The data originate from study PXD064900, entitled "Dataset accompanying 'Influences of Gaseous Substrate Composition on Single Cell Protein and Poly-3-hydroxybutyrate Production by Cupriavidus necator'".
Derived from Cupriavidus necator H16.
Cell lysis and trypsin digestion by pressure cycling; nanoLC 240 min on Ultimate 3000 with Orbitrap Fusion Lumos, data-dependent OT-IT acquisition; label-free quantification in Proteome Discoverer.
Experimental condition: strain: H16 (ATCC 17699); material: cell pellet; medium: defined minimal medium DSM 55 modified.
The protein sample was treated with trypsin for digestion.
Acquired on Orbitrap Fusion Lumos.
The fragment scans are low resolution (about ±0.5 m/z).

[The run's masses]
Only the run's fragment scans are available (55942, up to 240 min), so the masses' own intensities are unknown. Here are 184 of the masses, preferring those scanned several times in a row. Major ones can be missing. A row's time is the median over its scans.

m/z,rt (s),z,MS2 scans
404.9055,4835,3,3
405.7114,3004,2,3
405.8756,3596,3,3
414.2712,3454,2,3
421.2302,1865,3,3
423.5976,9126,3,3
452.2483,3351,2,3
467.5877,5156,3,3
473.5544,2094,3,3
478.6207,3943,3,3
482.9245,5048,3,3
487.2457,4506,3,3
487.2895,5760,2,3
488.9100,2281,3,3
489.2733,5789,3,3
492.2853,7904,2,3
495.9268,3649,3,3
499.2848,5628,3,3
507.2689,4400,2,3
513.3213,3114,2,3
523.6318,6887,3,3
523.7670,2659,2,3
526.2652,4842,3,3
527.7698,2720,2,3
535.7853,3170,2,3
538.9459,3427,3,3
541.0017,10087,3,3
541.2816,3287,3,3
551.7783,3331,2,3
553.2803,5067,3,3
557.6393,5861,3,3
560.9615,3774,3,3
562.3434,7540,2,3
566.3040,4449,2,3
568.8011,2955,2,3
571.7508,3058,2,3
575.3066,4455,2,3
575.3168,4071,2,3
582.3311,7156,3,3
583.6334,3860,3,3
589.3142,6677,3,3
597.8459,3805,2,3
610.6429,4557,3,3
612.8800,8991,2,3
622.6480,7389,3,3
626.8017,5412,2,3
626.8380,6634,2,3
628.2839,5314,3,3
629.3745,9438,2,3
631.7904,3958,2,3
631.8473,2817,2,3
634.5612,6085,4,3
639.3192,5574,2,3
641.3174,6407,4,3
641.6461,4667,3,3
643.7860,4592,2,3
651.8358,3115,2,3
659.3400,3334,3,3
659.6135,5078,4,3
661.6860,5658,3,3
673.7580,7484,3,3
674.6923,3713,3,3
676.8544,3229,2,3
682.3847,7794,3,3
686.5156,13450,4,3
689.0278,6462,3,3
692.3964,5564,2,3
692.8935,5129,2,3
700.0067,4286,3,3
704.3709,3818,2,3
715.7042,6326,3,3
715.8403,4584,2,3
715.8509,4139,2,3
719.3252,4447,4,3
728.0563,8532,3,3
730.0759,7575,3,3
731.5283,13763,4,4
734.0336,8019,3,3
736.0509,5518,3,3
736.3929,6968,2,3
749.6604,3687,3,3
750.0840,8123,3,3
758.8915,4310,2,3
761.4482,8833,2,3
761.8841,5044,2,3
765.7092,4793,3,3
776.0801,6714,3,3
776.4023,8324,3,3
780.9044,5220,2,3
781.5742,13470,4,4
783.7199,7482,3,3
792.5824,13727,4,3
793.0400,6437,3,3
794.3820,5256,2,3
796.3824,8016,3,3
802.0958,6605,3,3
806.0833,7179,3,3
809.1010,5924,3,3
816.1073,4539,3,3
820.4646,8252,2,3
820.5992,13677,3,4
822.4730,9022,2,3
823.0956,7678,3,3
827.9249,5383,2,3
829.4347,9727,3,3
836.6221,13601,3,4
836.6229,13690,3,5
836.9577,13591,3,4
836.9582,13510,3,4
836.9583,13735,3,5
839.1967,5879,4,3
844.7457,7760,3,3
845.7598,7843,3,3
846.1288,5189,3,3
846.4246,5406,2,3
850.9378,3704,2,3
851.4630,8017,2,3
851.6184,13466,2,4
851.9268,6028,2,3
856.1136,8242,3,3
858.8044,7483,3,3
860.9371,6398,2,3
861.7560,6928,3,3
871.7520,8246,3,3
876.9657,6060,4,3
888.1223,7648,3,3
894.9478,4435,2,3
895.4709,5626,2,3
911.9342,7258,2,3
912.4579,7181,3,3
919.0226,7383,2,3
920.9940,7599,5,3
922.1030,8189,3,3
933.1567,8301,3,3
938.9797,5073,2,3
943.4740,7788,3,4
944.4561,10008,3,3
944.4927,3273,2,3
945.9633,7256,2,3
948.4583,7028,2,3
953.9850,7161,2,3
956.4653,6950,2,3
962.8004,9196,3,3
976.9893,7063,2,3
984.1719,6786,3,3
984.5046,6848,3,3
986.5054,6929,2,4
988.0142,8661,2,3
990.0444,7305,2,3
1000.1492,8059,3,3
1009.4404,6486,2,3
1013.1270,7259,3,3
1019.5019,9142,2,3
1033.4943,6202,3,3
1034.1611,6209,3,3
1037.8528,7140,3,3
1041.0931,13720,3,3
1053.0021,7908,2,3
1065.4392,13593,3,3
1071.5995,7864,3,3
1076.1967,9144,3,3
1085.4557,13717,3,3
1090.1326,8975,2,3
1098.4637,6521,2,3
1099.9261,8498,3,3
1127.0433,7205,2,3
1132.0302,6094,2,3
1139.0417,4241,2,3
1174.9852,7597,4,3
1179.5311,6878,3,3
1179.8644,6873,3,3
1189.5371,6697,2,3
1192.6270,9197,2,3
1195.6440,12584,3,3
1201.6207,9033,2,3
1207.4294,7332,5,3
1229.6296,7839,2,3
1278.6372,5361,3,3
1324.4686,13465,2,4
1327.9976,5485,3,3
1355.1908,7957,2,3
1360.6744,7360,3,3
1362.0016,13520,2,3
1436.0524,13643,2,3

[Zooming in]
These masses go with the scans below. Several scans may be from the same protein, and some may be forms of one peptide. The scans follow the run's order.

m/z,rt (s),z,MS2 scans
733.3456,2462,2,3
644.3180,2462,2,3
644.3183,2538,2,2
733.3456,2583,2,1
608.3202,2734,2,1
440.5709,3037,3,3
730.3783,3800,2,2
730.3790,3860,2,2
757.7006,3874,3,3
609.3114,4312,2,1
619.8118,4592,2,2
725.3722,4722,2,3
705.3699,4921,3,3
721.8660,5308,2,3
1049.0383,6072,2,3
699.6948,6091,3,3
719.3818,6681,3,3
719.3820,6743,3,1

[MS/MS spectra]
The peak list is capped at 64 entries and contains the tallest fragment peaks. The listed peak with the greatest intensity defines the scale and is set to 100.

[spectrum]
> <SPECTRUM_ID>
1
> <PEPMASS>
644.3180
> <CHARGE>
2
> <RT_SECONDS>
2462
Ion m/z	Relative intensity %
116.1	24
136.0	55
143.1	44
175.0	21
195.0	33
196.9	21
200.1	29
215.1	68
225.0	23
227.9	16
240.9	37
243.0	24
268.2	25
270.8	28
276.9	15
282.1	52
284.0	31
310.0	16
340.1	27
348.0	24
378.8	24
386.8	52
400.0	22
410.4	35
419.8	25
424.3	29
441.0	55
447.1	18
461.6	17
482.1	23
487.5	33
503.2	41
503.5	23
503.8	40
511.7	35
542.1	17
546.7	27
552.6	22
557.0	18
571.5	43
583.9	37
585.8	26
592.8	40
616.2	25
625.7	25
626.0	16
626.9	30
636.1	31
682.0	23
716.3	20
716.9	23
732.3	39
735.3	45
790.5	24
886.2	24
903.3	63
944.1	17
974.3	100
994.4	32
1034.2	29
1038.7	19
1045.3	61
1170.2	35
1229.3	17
Candidate sequences: {"EIAAGNNDLSQR": "99%"}
From: Methyl-accepting chemotaxis protein (H16_B0233, Q0K4P0)
Fragment annotation: y9 = 974.3, a2 = 215.1, y8 = 903.3, y10 = 1045.3, y4 = 503.2, y6 = 732.3, b2 = 243.0, b2-H2O = 225.0, y1 = 175.0

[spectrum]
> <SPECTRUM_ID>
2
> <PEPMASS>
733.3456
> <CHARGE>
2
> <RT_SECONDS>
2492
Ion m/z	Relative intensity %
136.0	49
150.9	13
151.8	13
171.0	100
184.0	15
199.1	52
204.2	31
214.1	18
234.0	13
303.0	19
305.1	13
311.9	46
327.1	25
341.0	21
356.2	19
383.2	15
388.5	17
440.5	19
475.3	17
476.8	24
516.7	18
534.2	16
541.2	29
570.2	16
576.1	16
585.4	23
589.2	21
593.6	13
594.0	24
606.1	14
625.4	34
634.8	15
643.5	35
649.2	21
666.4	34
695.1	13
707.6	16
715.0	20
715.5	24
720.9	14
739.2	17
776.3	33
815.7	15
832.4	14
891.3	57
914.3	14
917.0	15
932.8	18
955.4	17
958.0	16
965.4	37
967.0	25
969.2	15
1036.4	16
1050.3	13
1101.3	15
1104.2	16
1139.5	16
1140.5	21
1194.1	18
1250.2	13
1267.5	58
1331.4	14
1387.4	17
Candidate sequences: {"VVQTM(+15.99)DEINDASK": "99%"}
From: Methyl-accepting chemotaxis protein (H16_B0233, Q0K4P0)
Fragment annotation: a2 = 171.0, y11 = 1267.5, y8 = 891.3, b2 = 199.1, y11-H2O(2+) = 625.4, y7 = 776.3, b3 = 327.1, y10 = 1139.5, y5 = 534.2, y10(2+) = 570.2, y2 = 234.0, y3 = 305.1

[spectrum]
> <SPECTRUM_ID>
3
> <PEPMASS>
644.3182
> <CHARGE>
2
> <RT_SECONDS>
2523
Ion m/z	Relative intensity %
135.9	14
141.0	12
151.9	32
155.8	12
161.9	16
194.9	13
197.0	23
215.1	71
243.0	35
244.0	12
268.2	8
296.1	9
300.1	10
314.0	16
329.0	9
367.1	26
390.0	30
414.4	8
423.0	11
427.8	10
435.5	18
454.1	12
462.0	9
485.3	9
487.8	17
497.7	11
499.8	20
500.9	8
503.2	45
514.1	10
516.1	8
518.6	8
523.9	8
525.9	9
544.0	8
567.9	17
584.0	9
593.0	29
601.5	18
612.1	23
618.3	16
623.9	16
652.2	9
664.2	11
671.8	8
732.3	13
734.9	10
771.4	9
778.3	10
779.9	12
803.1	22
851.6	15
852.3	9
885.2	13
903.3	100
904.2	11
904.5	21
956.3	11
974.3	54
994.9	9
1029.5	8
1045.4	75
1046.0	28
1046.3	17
Same precursor as scan 1. The peaks in common include scan 1's b2, y4, y6, y8, y9 and y10.
Candidate sequences: {"EIAAGNNDLSQR": "99%"}
From: Methyl-accepting chemotaxis protein (H16_B0233, Q0K4P0)
Fragment annotation: y8 = 903.3, y10 = 1045.4, a2 = 215.1, y9 = 974.3, y4 = 503.2, b2 = 243.0, y3 = 390.0, b4-H2O = 367.1, y9(2+) = 487.8, y5 = 618.3, b3 = 314.0, y6 = 732.3, y8 isotope = 904.2, b3-H2O = 296.1, b7-H2O = 652.2

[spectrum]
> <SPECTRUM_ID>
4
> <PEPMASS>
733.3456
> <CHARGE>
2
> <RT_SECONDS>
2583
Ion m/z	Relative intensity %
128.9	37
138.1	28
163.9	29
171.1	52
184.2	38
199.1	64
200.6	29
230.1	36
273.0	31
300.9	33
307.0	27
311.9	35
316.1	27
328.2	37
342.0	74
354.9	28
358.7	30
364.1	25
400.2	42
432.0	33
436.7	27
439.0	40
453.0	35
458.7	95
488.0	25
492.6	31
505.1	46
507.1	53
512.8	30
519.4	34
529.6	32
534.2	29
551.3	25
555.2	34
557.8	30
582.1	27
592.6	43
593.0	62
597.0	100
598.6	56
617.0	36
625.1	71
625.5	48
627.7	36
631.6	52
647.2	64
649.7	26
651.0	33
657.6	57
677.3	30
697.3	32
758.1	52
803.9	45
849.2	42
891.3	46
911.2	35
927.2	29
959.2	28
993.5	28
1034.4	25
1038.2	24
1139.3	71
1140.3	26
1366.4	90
Same precursor as scan 2, but 2 min later. The peaks in common include that scan's b2, y5, y8 and y10.
Candidate sequences: {"VVQTM(+15.99)DEINDASK": "99%"}
From: Methyl-accepting chemotaxis protein (H16_B0233, Q0K4P0)
Fragment annotation: y12 = 1366.4, y10 = 1139.3, b2 = 199.1, y6 = 647.2, a2 = 171.1, y8 = 891.3, y1-H2O = 128.9, y5 = 534.2, y10 isotope = 1140.3, y9 = 1038.2

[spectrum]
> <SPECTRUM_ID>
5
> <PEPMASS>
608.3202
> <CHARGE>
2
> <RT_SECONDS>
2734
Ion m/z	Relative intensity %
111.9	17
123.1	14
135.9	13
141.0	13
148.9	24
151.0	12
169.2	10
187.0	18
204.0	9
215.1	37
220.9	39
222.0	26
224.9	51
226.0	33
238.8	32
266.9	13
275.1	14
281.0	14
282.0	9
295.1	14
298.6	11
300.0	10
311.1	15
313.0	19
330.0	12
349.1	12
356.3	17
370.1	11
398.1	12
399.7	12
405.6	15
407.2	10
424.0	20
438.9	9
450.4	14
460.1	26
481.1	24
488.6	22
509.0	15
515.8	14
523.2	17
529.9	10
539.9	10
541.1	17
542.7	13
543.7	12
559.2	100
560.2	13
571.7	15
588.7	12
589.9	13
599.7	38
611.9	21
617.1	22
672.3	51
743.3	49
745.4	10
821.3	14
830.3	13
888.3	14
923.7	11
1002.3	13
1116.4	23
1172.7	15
Candidate sequences: {"VDNGSALVGQAGK": "99%"}
From: Methyl-accepting chemotaxis protein (H16_B0233, Q0K4P0)
Fragment annotation: y6 = 559.2, y7 = 672.3, y8 = 743.3, p-H2O(2+) = 599.7, b2 = 215.1, y5 = 460.1, y12 = 1116.4, a2 or y2-NH3 = 187.0, b3-H2O = 311.1, y3 = 275.1, y9 = 830.3, y6 isotope = 560.2, y2 = 204.0

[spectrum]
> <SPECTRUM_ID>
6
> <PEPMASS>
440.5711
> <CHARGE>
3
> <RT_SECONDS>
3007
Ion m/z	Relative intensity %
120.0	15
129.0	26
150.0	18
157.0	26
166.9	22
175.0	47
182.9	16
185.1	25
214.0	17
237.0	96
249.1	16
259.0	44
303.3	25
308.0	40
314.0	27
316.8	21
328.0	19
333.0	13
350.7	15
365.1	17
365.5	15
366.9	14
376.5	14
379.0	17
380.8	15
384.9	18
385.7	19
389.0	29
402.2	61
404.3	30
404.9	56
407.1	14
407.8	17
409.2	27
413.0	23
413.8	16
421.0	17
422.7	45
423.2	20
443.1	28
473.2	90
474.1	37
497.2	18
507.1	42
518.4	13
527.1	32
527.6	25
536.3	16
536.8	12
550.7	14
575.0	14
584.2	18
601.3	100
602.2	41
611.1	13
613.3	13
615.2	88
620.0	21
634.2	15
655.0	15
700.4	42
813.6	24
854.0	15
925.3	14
Candidate sequences: {"TM(+15.99)EEIVQAVKR": "99%"}
From: Methyl-accepting chemotaxis protein (H16_B0233, Q0K4P0)
Fragment annotation: y5 = 601.3, y4(2+) = 237.0, y4 = 473.2, y3 = 402.2, y1 = 175.0, b4 = 507.1, y6 = 700.4, y5 isotope = 602.2, y4 isotope = 474.1, y2 = 303.3, y7 = 813.6, b2 = 249.1, y9(2+) = 536.3, y6(2+) = 350.7, y7(2+) or y10(3+) = 407.1

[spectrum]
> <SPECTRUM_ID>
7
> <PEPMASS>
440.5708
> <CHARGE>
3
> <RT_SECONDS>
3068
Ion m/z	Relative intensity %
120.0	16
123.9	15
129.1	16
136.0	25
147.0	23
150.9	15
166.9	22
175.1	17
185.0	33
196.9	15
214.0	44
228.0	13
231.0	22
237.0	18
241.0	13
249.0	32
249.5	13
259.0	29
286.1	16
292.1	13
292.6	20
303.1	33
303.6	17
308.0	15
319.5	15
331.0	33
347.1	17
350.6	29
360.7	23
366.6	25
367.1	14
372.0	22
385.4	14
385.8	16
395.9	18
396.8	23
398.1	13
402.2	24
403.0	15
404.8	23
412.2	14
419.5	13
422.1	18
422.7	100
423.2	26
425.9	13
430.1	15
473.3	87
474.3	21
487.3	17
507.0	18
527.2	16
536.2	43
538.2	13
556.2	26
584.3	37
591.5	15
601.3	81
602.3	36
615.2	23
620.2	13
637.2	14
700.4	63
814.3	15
Same precursor as scan 6. The peaks in common include scan 6's y1, y2, y3, y4, y5, y6, y6(2+) and y9(2+).
Candidate sequences: {"TM(+15.99)EEIVQAVKR": "99%"}
From: Methyl-accepting chemotaxis protein (H16_B0233, Q0K4P0)
Fragment annotation: y4 = 473.3, y5 = 601.3, y6 = 700.4, y9(2+) = 536.2, y5 isotope = 602.3, y2 = 303.1, b2 = 249.0, y6(2+) = 350.6, y3 = 402.2, y4 isotope = 474.3, b4 = 507.0, y1 = 175.1, b5 = 620.2

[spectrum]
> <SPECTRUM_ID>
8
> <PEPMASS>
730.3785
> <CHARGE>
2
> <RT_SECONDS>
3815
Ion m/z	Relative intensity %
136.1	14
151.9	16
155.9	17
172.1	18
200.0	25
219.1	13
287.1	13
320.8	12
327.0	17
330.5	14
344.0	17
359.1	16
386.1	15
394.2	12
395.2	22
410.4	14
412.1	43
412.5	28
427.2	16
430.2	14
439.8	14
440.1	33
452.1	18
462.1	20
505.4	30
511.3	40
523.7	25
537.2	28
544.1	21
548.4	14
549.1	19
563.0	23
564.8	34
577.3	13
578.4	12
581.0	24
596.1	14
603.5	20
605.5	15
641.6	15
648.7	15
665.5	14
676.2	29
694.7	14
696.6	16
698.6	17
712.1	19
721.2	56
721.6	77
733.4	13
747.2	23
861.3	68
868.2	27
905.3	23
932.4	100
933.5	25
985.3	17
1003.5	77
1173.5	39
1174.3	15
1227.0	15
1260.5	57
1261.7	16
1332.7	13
Candidate sequences: {"QASGLAANASETALR": "99%"}
From: Methyl-accepting chemotaxis protein (H16_B0233, Q0K4P0)
Fragment annotation: y9 = 932.4, y10 = 1003.5, p-H2O(2+) = 721.6, y8 = 861.3, y13 = 1260.5, y12 = 1173.5, b5-NH3 = 440.1, y6 = 676.2, b2 = 200.0, y9 isotope = 933.5, y7 = 747.2, a2 = 172.1, b4 = 344.0, b4-NH3 = 327.0, y3 = 359.1, y13 isotope = 1261.7, y12 isotope = 1174.3, b3 = 287.1

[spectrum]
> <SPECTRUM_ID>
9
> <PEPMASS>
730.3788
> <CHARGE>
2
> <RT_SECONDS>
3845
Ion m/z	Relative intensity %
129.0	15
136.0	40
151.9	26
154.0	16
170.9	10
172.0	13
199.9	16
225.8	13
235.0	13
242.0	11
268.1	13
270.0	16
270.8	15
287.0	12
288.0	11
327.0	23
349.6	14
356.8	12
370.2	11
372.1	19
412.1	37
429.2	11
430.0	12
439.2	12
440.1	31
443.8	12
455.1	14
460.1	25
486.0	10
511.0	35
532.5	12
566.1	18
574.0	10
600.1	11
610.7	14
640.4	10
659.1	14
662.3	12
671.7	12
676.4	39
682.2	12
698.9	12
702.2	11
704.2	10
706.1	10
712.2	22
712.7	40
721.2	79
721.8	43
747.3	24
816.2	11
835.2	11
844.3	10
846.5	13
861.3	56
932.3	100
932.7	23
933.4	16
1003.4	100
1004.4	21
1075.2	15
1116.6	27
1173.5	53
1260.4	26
Same precursor as scan 8. The peaks in common include scan 8's b3, y6, y7, y8, y9, y10, y12 and y13.
Candidate sequences: {"QASGLAANASETALR": "99%"}
From: Methyl-accepting chemotaxis protein (H16_B0233, Q0K4P0)
Fragment annotation: y10 = 1003.4, y9 = 932.3, p-H2O(2+) = 721.2, y8 = 861.3, y12 = 1173.5, y6 = 676.4, b6-NH3 = 511.0, b5-NH3 = 440.1, y11 = 1116.6, y13 = 1260.4, y4 = 460.1, y7 = 747.3, b4-NH3 = 327.0, y10 isotope = 1004.4, b3-NH3 or y2-H2O = 270.0, b2 = 199.9, a2 = 172.0, b3 = 287.0, b5-H2O = 439.2, a5 = 429.2, y8-NH3 = 844.3

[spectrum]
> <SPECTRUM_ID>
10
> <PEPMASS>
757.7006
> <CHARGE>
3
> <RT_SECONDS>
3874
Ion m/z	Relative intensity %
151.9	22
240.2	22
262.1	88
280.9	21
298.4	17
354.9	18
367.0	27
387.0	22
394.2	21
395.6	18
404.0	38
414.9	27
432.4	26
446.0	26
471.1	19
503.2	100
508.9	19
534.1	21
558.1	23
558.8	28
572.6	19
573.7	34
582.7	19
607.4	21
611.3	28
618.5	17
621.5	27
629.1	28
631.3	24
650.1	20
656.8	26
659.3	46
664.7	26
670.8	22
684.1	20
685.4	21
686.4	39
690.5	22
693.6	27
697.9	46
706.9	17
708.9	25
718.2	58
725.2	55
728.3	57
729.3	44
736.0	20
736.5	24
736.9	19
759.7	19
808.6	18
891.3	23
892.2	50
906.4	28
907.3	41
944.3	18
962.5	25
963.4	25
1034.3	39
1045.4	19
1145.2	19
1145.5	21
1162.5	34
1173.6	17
Candidate sequences: {"AGDKGSLVYAM(+15.99)QQM(+15.99)QQQLSR": "99%"}
From: Methyl-accepting chemotaxis protein (H16_B0233, Q0K4P0)
Fragment annotation: y4 = 503.2, y2 = 262.1, b8 = 728.3, y8 = 1034.3, y9 = 1162.5, y7 = 906.4, b7-H2O = 611.3, b7 = 629.1, b10 = 962.5, y5 = 631.3, b9 = 891.3, y9-NH3 = 1145.5

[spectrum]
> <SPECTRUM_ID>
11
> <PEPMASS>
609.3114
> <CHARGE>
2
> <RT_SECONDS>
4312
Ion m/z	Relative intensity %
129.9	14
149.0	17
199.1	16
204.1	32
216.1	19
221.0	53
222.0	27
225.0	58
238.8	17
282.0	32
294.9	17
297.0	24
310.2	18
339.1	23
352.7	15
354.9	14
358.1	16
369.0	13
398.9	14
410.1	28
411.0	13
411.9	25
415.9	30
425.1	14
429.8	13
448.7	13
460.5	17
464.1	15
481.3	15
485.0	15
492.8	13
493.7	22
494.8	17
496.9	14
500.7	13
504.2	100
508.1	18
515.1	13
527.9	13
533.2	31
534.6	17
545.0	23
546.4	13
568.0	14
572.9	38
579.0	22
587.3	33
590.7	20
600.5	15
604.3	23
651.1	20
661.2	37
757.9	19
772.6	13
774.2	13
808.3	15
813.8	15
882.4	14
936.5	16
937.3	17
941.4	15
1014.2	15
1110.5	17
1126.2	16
Candidate sequences: unknown

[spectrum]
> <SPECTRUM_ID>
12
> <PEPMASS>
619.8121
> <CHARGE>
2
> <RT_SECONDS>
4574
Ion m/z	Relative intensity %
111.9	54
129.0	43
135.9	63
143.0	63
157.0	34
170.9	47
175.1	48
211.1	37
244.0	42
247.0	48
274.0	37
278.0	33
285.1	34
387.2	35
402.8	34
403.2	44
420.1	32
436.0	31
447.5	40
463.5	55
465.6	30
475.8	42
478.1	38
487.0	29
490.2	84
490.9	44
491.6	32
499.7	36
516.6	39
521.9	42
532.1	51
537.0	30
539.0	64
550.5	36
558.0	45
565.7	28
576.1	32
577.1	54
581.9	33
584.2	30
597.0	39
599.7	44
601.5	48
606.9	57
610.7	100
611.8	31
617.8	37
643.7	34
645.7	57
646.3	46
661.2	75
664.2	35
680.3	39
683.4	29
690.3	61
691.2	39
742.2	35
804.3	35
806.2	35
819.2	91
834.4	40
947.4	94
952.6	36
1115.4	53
Candidate sequences: {"QYQELSPAFR": "95%"}
From: Methyl-accepting chemotaxis protein (H16_B0233, Q0K4P0)
Fragment annotation: p-H2O(2+) = 610.7, y8 = 947.4, y7 = 819.2, y4 = 490.2, imm Y = 135.9, y6 = 690.3, y5 = 577.1, b4-NH3 = 532.1, y1 = 175.1, b3 = 420.1

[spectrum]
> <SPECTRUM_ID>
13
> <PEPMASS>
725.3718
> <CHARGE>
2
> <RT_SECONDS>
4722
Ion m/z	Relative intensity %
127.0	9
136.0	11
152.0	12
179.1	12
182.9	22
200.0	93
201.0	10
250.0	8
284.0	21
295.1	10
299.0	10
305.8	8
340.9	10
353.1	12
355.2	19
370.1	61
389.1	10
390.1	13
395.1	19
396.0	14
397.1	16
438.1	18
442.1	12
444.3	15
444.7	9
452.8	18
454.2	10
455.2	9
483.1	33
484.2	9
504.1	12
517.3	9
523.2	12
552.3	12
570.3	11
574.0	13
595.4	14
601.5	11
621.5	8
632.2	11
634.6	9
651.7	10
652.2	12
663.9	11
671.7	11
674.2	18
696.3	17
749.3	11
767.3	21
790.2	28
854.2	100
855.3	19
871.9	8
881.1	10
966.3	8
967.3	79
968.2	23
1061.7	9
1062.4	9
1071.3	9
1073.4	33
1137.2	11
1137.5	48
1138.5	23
Candidate sequences: {"AQIGLLSASTM(+15.99)GER": "99%"}
From: Methyl-accepting chemotaxis protein (H16_B0233, Q0K4P0)
Fragment annotation: y8 = 854.2, b2 = 200.0, y9 = 967.3, b4 = 370.1, y11 = 1137.5, b5 = 483.1, y9 isotope = 968.2, y11 isotope = 1138.5, b2-NH3 = 182.9, y7 = 767.3, y8 isotope = 855.3, y6 = 696.3, b4-NH3 = 353.1, b3-H2O = 295.1, b5 isotope = 484.2

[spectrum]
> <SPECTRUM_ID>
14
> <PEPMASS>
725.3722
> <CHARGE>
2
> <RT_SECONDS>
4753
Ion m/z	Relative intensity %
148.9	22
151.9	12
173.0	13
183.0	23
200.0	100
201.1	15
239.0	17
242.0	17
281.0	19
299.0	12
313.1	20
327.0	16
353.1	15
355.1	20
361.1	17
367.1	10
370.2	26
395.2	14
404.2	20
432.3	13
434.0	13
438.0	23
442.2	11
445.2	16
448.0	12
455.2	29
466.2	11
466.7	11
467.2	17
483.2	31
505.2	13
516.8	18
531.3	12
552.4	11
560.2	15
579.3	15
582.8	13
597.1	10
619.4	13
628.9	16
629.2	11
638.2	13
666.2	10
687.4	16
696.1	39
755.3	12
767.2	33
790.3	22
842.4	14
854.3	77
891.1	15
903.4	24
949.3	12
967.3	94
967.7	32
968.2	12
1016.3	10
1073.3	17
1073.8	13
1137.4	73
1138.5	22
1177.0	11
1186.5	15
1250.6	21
Same precursor as scan 13. Recurring here: scan 13's b2, b4, b5, y6, y7, y8, y9 and y11.
Candidate sequences: {"AQIGLLSASTM(+15.99)GER": "99%"}
From: Methyl-accepting chemotaxis protein (H16_B0233, Q0K4P0)
Fragment annotation: b2 = 200.0, y9 = 967.3, y8 = 854.3, y11 = 1137.4, y6 = 696.1, y7 = 767.2, b5 = 483.2, a5 = 455.2, b4 = 370.2, b2-NH3 = 183.0, y11 isotope = 1138.5, y12 = 1250.6, b3 = 313.1, y3 = 361.1, b6-NH3 = 579.3, b4-NH3 = 353.1, y9-H2O = 949.3, b5-NH3 = 466.2, b7-NH3 = 666.2

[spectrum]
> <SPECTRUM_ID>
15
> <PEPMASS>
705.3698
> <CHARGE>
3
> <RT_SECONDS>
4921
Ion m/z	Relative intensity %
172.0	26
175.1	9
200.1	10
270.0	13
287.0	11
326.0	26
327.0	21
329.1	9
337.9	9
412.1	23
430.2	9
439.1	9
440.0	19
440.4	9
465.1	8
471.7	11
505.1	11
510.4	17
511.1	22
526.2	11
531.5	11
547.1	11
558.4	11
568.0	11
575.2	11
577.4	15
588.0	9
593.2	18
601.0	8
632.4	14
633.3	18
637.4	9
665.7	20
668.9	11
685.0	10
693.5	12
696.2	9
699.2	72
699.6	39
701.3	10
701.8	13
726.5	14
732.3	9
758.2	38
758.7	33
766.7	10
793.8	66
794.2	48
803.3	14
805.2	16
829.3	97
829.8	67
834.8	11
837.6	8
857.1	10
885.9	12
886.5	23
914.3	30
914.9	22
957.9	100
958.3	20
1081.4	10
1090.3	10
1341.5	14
Candidate sequences: {"QASGLAANASETALRGGEVVGR": "99%"}
From: Methyl-accepting chemotaxis protein (H16_B0233, Q0K4P0)
Fragment annotation: y20(2+) = 957.9, y17(2+) = 829.8, y16(2+) = 793.8, p-H2O(3+) = 699.6, y15(2+) = 758.2, y19(2+) = 914.3, a2 = 172.0, y18(2+) = 886.5, y13(2+) = 665.7, y14(2+) = 701.8, b3-NH3 = 270.0, b3 = 287.0, b2 = 200.1, b5-H2O = 439.1, y4 = 430.2, y1 = 175.1

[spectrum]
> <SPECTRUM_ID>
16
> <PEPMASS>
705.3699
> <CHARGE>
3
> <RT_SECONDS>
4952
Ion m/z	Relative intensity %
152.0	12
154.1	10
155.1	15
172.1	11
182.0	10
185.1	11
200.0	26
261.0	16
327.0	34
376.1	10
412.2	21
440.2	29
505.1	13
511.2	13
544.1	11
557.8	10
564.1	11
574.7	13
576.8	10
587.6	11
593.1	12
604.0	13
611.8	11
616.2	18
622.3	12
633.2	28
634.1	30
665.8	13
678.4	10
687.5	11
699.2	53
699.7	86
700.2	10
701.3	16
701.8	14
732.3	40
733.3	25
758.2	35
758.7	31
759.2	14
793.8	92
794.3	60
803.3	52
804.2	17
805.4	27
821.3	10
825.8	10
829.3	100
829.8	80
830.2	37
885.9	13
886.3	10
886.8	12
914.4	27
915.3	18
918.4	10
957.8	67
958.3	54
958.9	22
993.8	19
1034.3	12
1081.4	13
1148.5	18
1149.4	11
Same precursor as scan 15. Recurring here: that scan's b2, y13(2+), y15(2+), y16(2+), y17(2+), y19(2+) and y20(2+).
Candidate sequences: {"QASGLAANASETALRGGEVVGR": "99%"}
From: Methyl-accepting chemotaxis protein (H16_B0233, Q0K4P0)
Fragment annotation: y16(2+) = 793.8, p-H2O(3+) = 699.7, y17(2+) = 829.8, y20(2+) = 957.8, y15(2+) = 758.2, b4-NH3 = 327.0, b5-NH3 = 440.2, y19(2+) = 914.4, b2 = 200.0, y4-H2O = 412.2, y21(2+) = 993.8, y6 = 616.2, y14(2+) = 701.3, b6-NH3 = 511.2, y13(2+) = 665.8, y18(2+) = 885.9, y12(2+) = 622.3, a2 = 172.1, y11(2+) = 557.8, b2-H2O = 182.0

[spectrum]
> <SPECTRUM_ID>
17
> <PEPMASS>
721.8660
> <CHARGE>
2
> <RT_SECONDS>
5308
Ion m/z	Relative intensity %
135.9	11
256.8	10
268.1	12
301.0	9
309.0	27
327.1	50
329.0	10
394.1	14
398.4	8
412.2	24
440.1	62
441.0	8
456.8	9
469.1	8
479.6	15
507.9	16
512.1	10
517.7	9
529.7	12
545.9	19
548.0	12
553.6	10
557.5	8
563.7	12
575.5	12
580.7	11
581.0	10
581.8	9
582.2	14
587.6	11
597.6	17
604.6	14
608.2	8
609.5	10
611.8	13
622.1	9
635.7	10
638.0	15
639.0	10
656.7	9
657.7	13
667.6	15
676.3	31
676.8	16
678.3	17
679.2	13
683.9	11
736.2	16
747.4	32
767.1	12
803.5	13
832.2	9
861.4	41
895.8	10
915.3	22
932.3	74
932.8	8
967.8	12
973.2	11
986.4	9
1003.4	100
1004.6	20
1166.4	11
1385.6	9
Against scan 8, this peptide measures about 17.03 Da lighter. Shared peaks include that scan's y6, y7, y8, y9 and y10. Shifted by that mass: scan 8's b4 to 327.1.
Candidate sequences: {"(-17.03)-QASGLAANASETALR": "99%"}
From: Methyl-accepting chemotaxis protein (H16_B0233, Q0K4P0)
Fragment annotation: y10 = 1003.4, y9 = 932.3, b5 = 440.1, b4 = 327.1, y8 = 861.4, y7 = 747.4, y6 = 676.3, a5 = 412.2, y9-NH3 = 915.3, y10 isotope = 1004.6, b8-H2O = 678.3, b7 = 582.2, y10-NH3 = 986.4, b5 isotope = 441.0

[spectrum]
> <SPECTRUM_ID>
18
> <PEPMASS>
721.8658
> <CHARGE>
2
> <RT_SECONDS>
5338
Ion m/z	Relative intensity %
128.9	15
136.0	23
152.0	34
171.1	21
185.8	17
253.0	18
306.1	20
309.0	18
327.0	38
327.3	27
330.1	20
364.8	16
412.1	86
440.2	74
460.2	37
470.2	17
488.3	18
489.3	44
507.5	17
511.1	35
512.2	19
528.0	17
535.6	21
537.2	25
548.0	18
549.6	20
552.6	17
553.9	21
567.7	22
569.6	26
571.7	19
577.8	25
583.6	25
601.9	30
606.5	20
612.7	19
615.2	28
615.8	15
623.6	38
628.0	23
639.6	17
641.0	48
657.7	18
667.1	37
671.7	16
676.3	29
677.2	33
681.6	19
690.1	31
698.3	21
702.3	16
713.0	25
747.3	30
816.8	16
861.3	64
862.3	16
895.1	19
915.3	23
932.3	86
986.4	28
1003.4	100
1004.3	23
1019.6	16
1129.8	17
The same precursor as scan 17. Shared peaks include that scan's b4, b5, y6, y7, y8, y9 and y10.
Candidate sequences: {"(-17.03)-QASGLAANASETALR": "99%"}
From: Methyl-accepting chemotaxis protein (H16_B0233, Q0K4P0)
Fragment annotation: y10 = 1003.4, y9 = 932.3, b5 = 440.2, y8 = 861.3, b4 = 327.0, y4 = 460.2, b6 = 511.1, y7 = 747.3, y6 = 676.3, y10-NH3 = 986.4, p-H2O(2+) = 713.0, y10 isotope = 1004.3, b3-NH3 = 253.0, b4-H2O = 309.0, y8 isotope = 862.3

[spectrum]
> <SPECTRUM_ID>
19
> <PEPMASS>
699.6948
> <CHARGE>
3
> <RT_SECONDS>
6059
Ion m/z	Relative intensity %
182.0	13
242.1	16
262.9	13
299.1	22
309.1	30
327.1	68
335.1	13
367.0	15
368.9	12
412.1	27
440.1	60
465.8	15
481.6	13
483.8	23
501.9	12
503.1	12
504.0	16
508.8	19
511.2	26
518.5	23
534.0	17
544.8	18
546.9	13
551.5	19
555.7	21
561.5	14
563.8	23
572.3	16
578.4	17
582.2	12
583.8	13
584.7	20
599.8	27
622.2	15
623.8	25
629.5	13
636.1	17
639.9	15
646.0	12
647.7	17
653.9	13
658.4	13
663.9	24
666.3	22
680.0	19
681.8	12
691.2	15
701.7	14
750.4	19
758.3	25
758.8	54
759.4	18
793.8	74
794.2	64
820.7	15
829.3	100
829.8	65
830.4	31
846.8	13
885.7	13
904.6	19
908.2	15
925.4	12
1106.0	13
Against scan 16, this peptide measures about 17.03 Da lighter. Recurring here: scan 16's y12(2+), y13(2+), y16(2+) and y17(2+).
Candidate sequences: {"(-17.03)-QASGLAANASETALRGGEVVGR": "90%"}
From: Methyl-accepting chemotaxis protein (H16_B0233, Q0K4P0)
Fragment annotation: y8 = 829.3, y16(2+) = 793.8, b4 = 327.1, y17(2+) = 829.8, b5 = 440.1, y15(2+) = 758.8, b4-H2O or y6(2+) = 309.1, y4-H2O or a5 = 412.1, b6 = 511.2, y13(2+) = 666.3, b13(2+) = 578.4, a3 = 242.1, y12(2+) = 622.2, b7 = 582.2

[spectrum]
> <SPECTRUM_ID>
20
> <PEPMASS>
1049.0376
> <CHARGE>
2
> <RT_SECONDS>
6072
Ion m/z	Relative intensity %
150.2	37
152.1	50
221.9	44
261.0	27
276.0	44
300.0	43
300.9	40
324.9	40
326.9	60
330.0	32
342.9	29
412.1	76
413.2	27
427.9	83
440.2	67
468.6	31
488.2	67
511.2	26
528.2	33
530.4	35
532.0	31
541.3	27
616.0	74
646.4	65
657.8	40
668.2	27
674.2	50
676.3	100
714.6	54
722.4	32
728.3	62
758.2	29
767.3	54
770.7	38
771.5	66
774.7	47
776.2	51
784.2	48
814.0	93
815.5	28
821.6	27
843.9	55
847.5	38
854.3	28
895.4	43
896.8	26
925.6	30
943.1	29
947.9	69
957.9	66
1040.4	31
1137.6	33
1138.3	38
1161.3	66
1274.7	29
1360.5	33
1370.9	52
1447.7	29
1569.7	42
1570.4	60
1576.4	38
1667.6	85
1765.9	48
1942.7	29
Same neutral mass as scan 19, in a different charge state and at about the same time. Shared peaks include that scan's b4, b5 and b6.
Candidate sequences: {"(-17.03)-QASGLAANASETALRGGEVVGR": "90%"}
From: Methyl-accepting chemotaxis protein (H16_B0233, Q0K4P0)
Fragment annotation: b18 = 1667.6, y4-H2O or a5 = 412.1, y6 = 616.0, b5 = 440.2, y20(2+) = 957.9, b4 = 326.9, b9 = 767.3, y15(2+) = 758.2, b10 = 854.3, a8 = 668.2, y5-H2O = 541.3, b6 = 511.2

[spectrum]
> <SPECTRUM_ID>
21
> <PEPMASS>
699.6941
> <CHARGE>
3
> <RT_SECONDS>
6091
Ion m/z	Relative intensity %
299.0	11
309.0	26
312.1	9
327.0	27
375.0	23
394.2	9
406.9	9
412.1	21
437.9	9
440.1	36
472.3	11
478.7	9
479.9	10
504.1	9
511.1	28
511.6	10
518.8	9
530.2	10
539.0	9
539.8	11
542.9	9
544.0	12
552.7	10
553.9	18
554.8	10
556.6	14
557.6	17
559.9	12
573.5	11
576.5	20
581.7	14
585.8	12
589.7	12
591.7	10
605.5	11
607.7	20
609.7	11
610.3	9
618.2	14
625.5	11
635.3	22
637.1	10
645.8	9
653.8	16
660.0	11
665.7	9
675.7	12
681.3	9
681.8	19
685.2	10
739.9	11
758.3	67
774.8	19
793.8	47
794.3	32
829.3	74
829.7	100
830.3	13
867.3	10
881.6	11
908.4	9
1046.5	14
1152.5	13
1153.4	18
Same neutral mass as scan 20, in a different charge state and at about the same time. Shared peaks include that scan's b4, b5, b6 and y15(2+).
Candidate sequences: {"(-17.03)-QASGLAANASETALRGGEVVGR": "90%"}
From: Methyl-accepting chemotaxis protein (H16_B0233, Q0K4P0)
Fragment annotation: y17(2+) = 829.7, y8 = 829.3, y15(2+) = 758.3, y16(2+) = 793.8, b5 = 440.1, b6 = 511.1, b4 = 327.0, b4-H2O or y6(2+) = 309.0, y4-H2O or a5 = 412.1, b12(2+) = 542.9, y13(2+) = 665.7

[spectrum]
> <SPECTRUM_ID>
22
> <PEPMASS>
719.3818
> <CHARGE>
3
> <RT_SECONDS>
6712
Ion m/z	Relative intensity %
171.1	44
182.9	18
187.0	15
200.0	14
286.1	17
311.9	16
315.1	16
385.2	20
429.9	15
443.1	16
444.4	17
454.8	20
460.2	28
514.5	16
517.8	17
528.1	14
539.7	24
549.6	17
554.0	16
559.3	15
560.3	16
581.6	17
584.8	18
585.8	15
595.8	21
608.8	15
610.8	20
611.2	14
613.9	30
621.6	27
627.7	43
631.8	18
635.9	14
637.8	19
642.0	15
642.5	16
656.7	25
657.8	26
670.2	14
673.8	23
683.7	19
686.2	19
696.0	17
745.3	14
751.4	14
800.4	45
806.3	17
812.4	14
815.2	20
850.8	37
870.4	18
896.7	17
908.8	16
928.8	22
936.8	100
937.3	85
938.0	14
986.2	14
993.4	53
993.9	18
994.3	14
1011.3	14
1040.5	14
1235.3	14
Candidate sequences: {"GLIGDTVERVDNGSALVGQAGK": "99%"}
From: Methyl-accepting chemotaxis protein (H16_B0233, Q0K4P0)
Fragment annotation: y19(2+) = 936.8, y20(2+) = 993.4, y16(2+) = 800.4, b2 = 171.1, y17(2+) = 850.8, y5 = 460.2, y4-H2O = 385.2, y10(2+) = 444.4, y18(2+) = 908.8, y6 = 559.3, y13(2+) = 608.8, y15(2+) = 751.4, b10 = 1040.5, y9-H2O = 812.4

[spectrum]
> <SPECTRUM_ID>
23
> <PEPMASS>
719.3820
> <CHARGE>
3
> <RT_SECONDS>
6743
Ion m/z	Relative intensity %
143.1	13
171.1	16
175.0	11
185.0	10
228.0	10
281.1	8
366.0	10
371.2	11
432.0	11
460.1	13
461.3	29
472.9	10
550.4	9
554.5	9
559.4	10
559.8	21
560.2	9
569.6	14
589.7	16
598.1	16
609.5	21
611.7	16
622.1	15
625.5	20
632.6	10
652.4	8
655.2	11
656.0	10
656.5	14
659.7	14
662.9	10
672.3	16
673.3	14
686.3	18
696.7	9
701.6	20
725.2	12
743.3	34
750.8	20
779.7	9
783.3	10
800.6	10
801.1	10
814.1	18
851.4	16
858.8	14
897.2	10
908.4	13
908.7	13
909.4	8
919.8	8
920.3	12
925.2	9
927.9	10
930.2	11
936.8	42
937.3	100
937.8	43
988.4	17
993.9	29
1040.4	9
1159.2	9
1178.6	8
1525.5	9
The same precursor as scan 22. The peaks in common include that scan's b2, b10, y5, y6, y16(2+), y18(2+) and y19(2+).
Candidate sequences: {"GLIGDTVERVDNGSALVGQAGK": "99%"}
From: Methyl-accepting chemotaxis protein (H16_B0233, Q0K4P0)
Fragment annotation: y19(2+) = 937.3, y8 = 743.3, y20(2+) = 993.9, y15(2+) = 750.8, y14(2+) = 686.3, y7 = 672.3, b2 = 171.1, y17(2+) = 851.4, b7 = 656.5, a2 = 143.1, y18(2+) = 908.4, y5 = 460.1, y16(2+) = 800.6, y20(3+) = 662.9, y6 = 559.4, b10 = 1040.4

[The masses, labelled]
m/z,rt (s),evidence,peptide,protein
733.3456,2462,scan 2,VVQTM(+15.99)DEINDASK,Methyl-accepting chemotaxis protein (Q0K4P0)
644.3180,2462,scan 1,EIAAGNNDLSQR,Methyl-accepting chemotaxis protein (Q0K4P0)
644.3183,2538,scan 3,EIAAGNNDLSQR,Methyl-accepting chemotaxis protein (Q0K4P0)
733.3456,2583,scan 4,VVQTM(+15.99)DEINDASK,Methyl-accepting chemotaxis protein (Q0K4P0)
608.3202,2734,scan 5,VDNGSALVGQAGK,Methyl-accepting chemotaxis protein (Q0K4P0)
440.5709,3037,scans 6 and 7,TM(+15.99)EEIVQAVKR,Methyl-accepting chemotaxis protein (Q0K4P0)
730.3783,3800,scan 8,QASGLAANASETALR,Methyl-accepting chemotaxis protein (Q0K4P0)
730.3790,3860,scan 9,QASGLAANASETALR,Methyl-accepting chemotaxis protein (Q0K4P0)
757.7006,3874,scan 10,AGDKGSLVYAM(+15.99)QQM(+15.99)QQQLSR,Methyl-accepting chemotaxis protein (Q0K4P0)
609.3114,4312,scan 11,no label,-
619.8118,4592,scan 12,QYQELSPAFR,Methyl-accepting chemotaxis protein (Q0K4P0)
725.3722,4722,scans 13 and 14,AQIGLLSASTM(+15.99)GER,Methyl-accepting chemotaxis protein (Q0K4P0)
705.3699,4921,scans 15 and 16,QASGLAANASETALRGGEVVGR,Methyl-accepting chemotaxis protein (Q0K4P0)
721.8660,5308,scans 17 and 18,(-17.03)-QASGLAANASETALR,Methyl-accepting chemotaxis protein (Q0K4P0)
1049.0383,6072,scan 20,(-17.03)-QASGLAANASETALRGGEVVGR,Methyl-accepting chemotaxis protein (Q0K4P0)
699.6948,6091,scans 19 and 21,(-17.03)-QASGLAANASETALRGGEVVGR,Methyl-accepting chemotaxis protein (Q0K4P0)
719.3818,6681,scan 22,GLIGDTVERVDNGSALVGQAGK,Methyl-accepting chemotaxis protein (Q0K4P0)
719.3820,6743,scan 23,GLIGDTVERVDNGSALVGQAGK,Methyl-accepting chemotaxis protein (Q0K4P0)

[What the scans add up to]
- Scans 1, 2, 3, 4, 5, 6, 7, 8, 9, 10, 12, 13, 14, 15, 16, 17, 18, 19, 20, 21, 22 and 23: 10 peptides of Methyl-accepting chemotaxis protein (H16_B0233, Q0K4P0). These scans cover residues 69-82, 118-127, 251-270, 288-299, 330-364 and 424-456 of its 619 residues.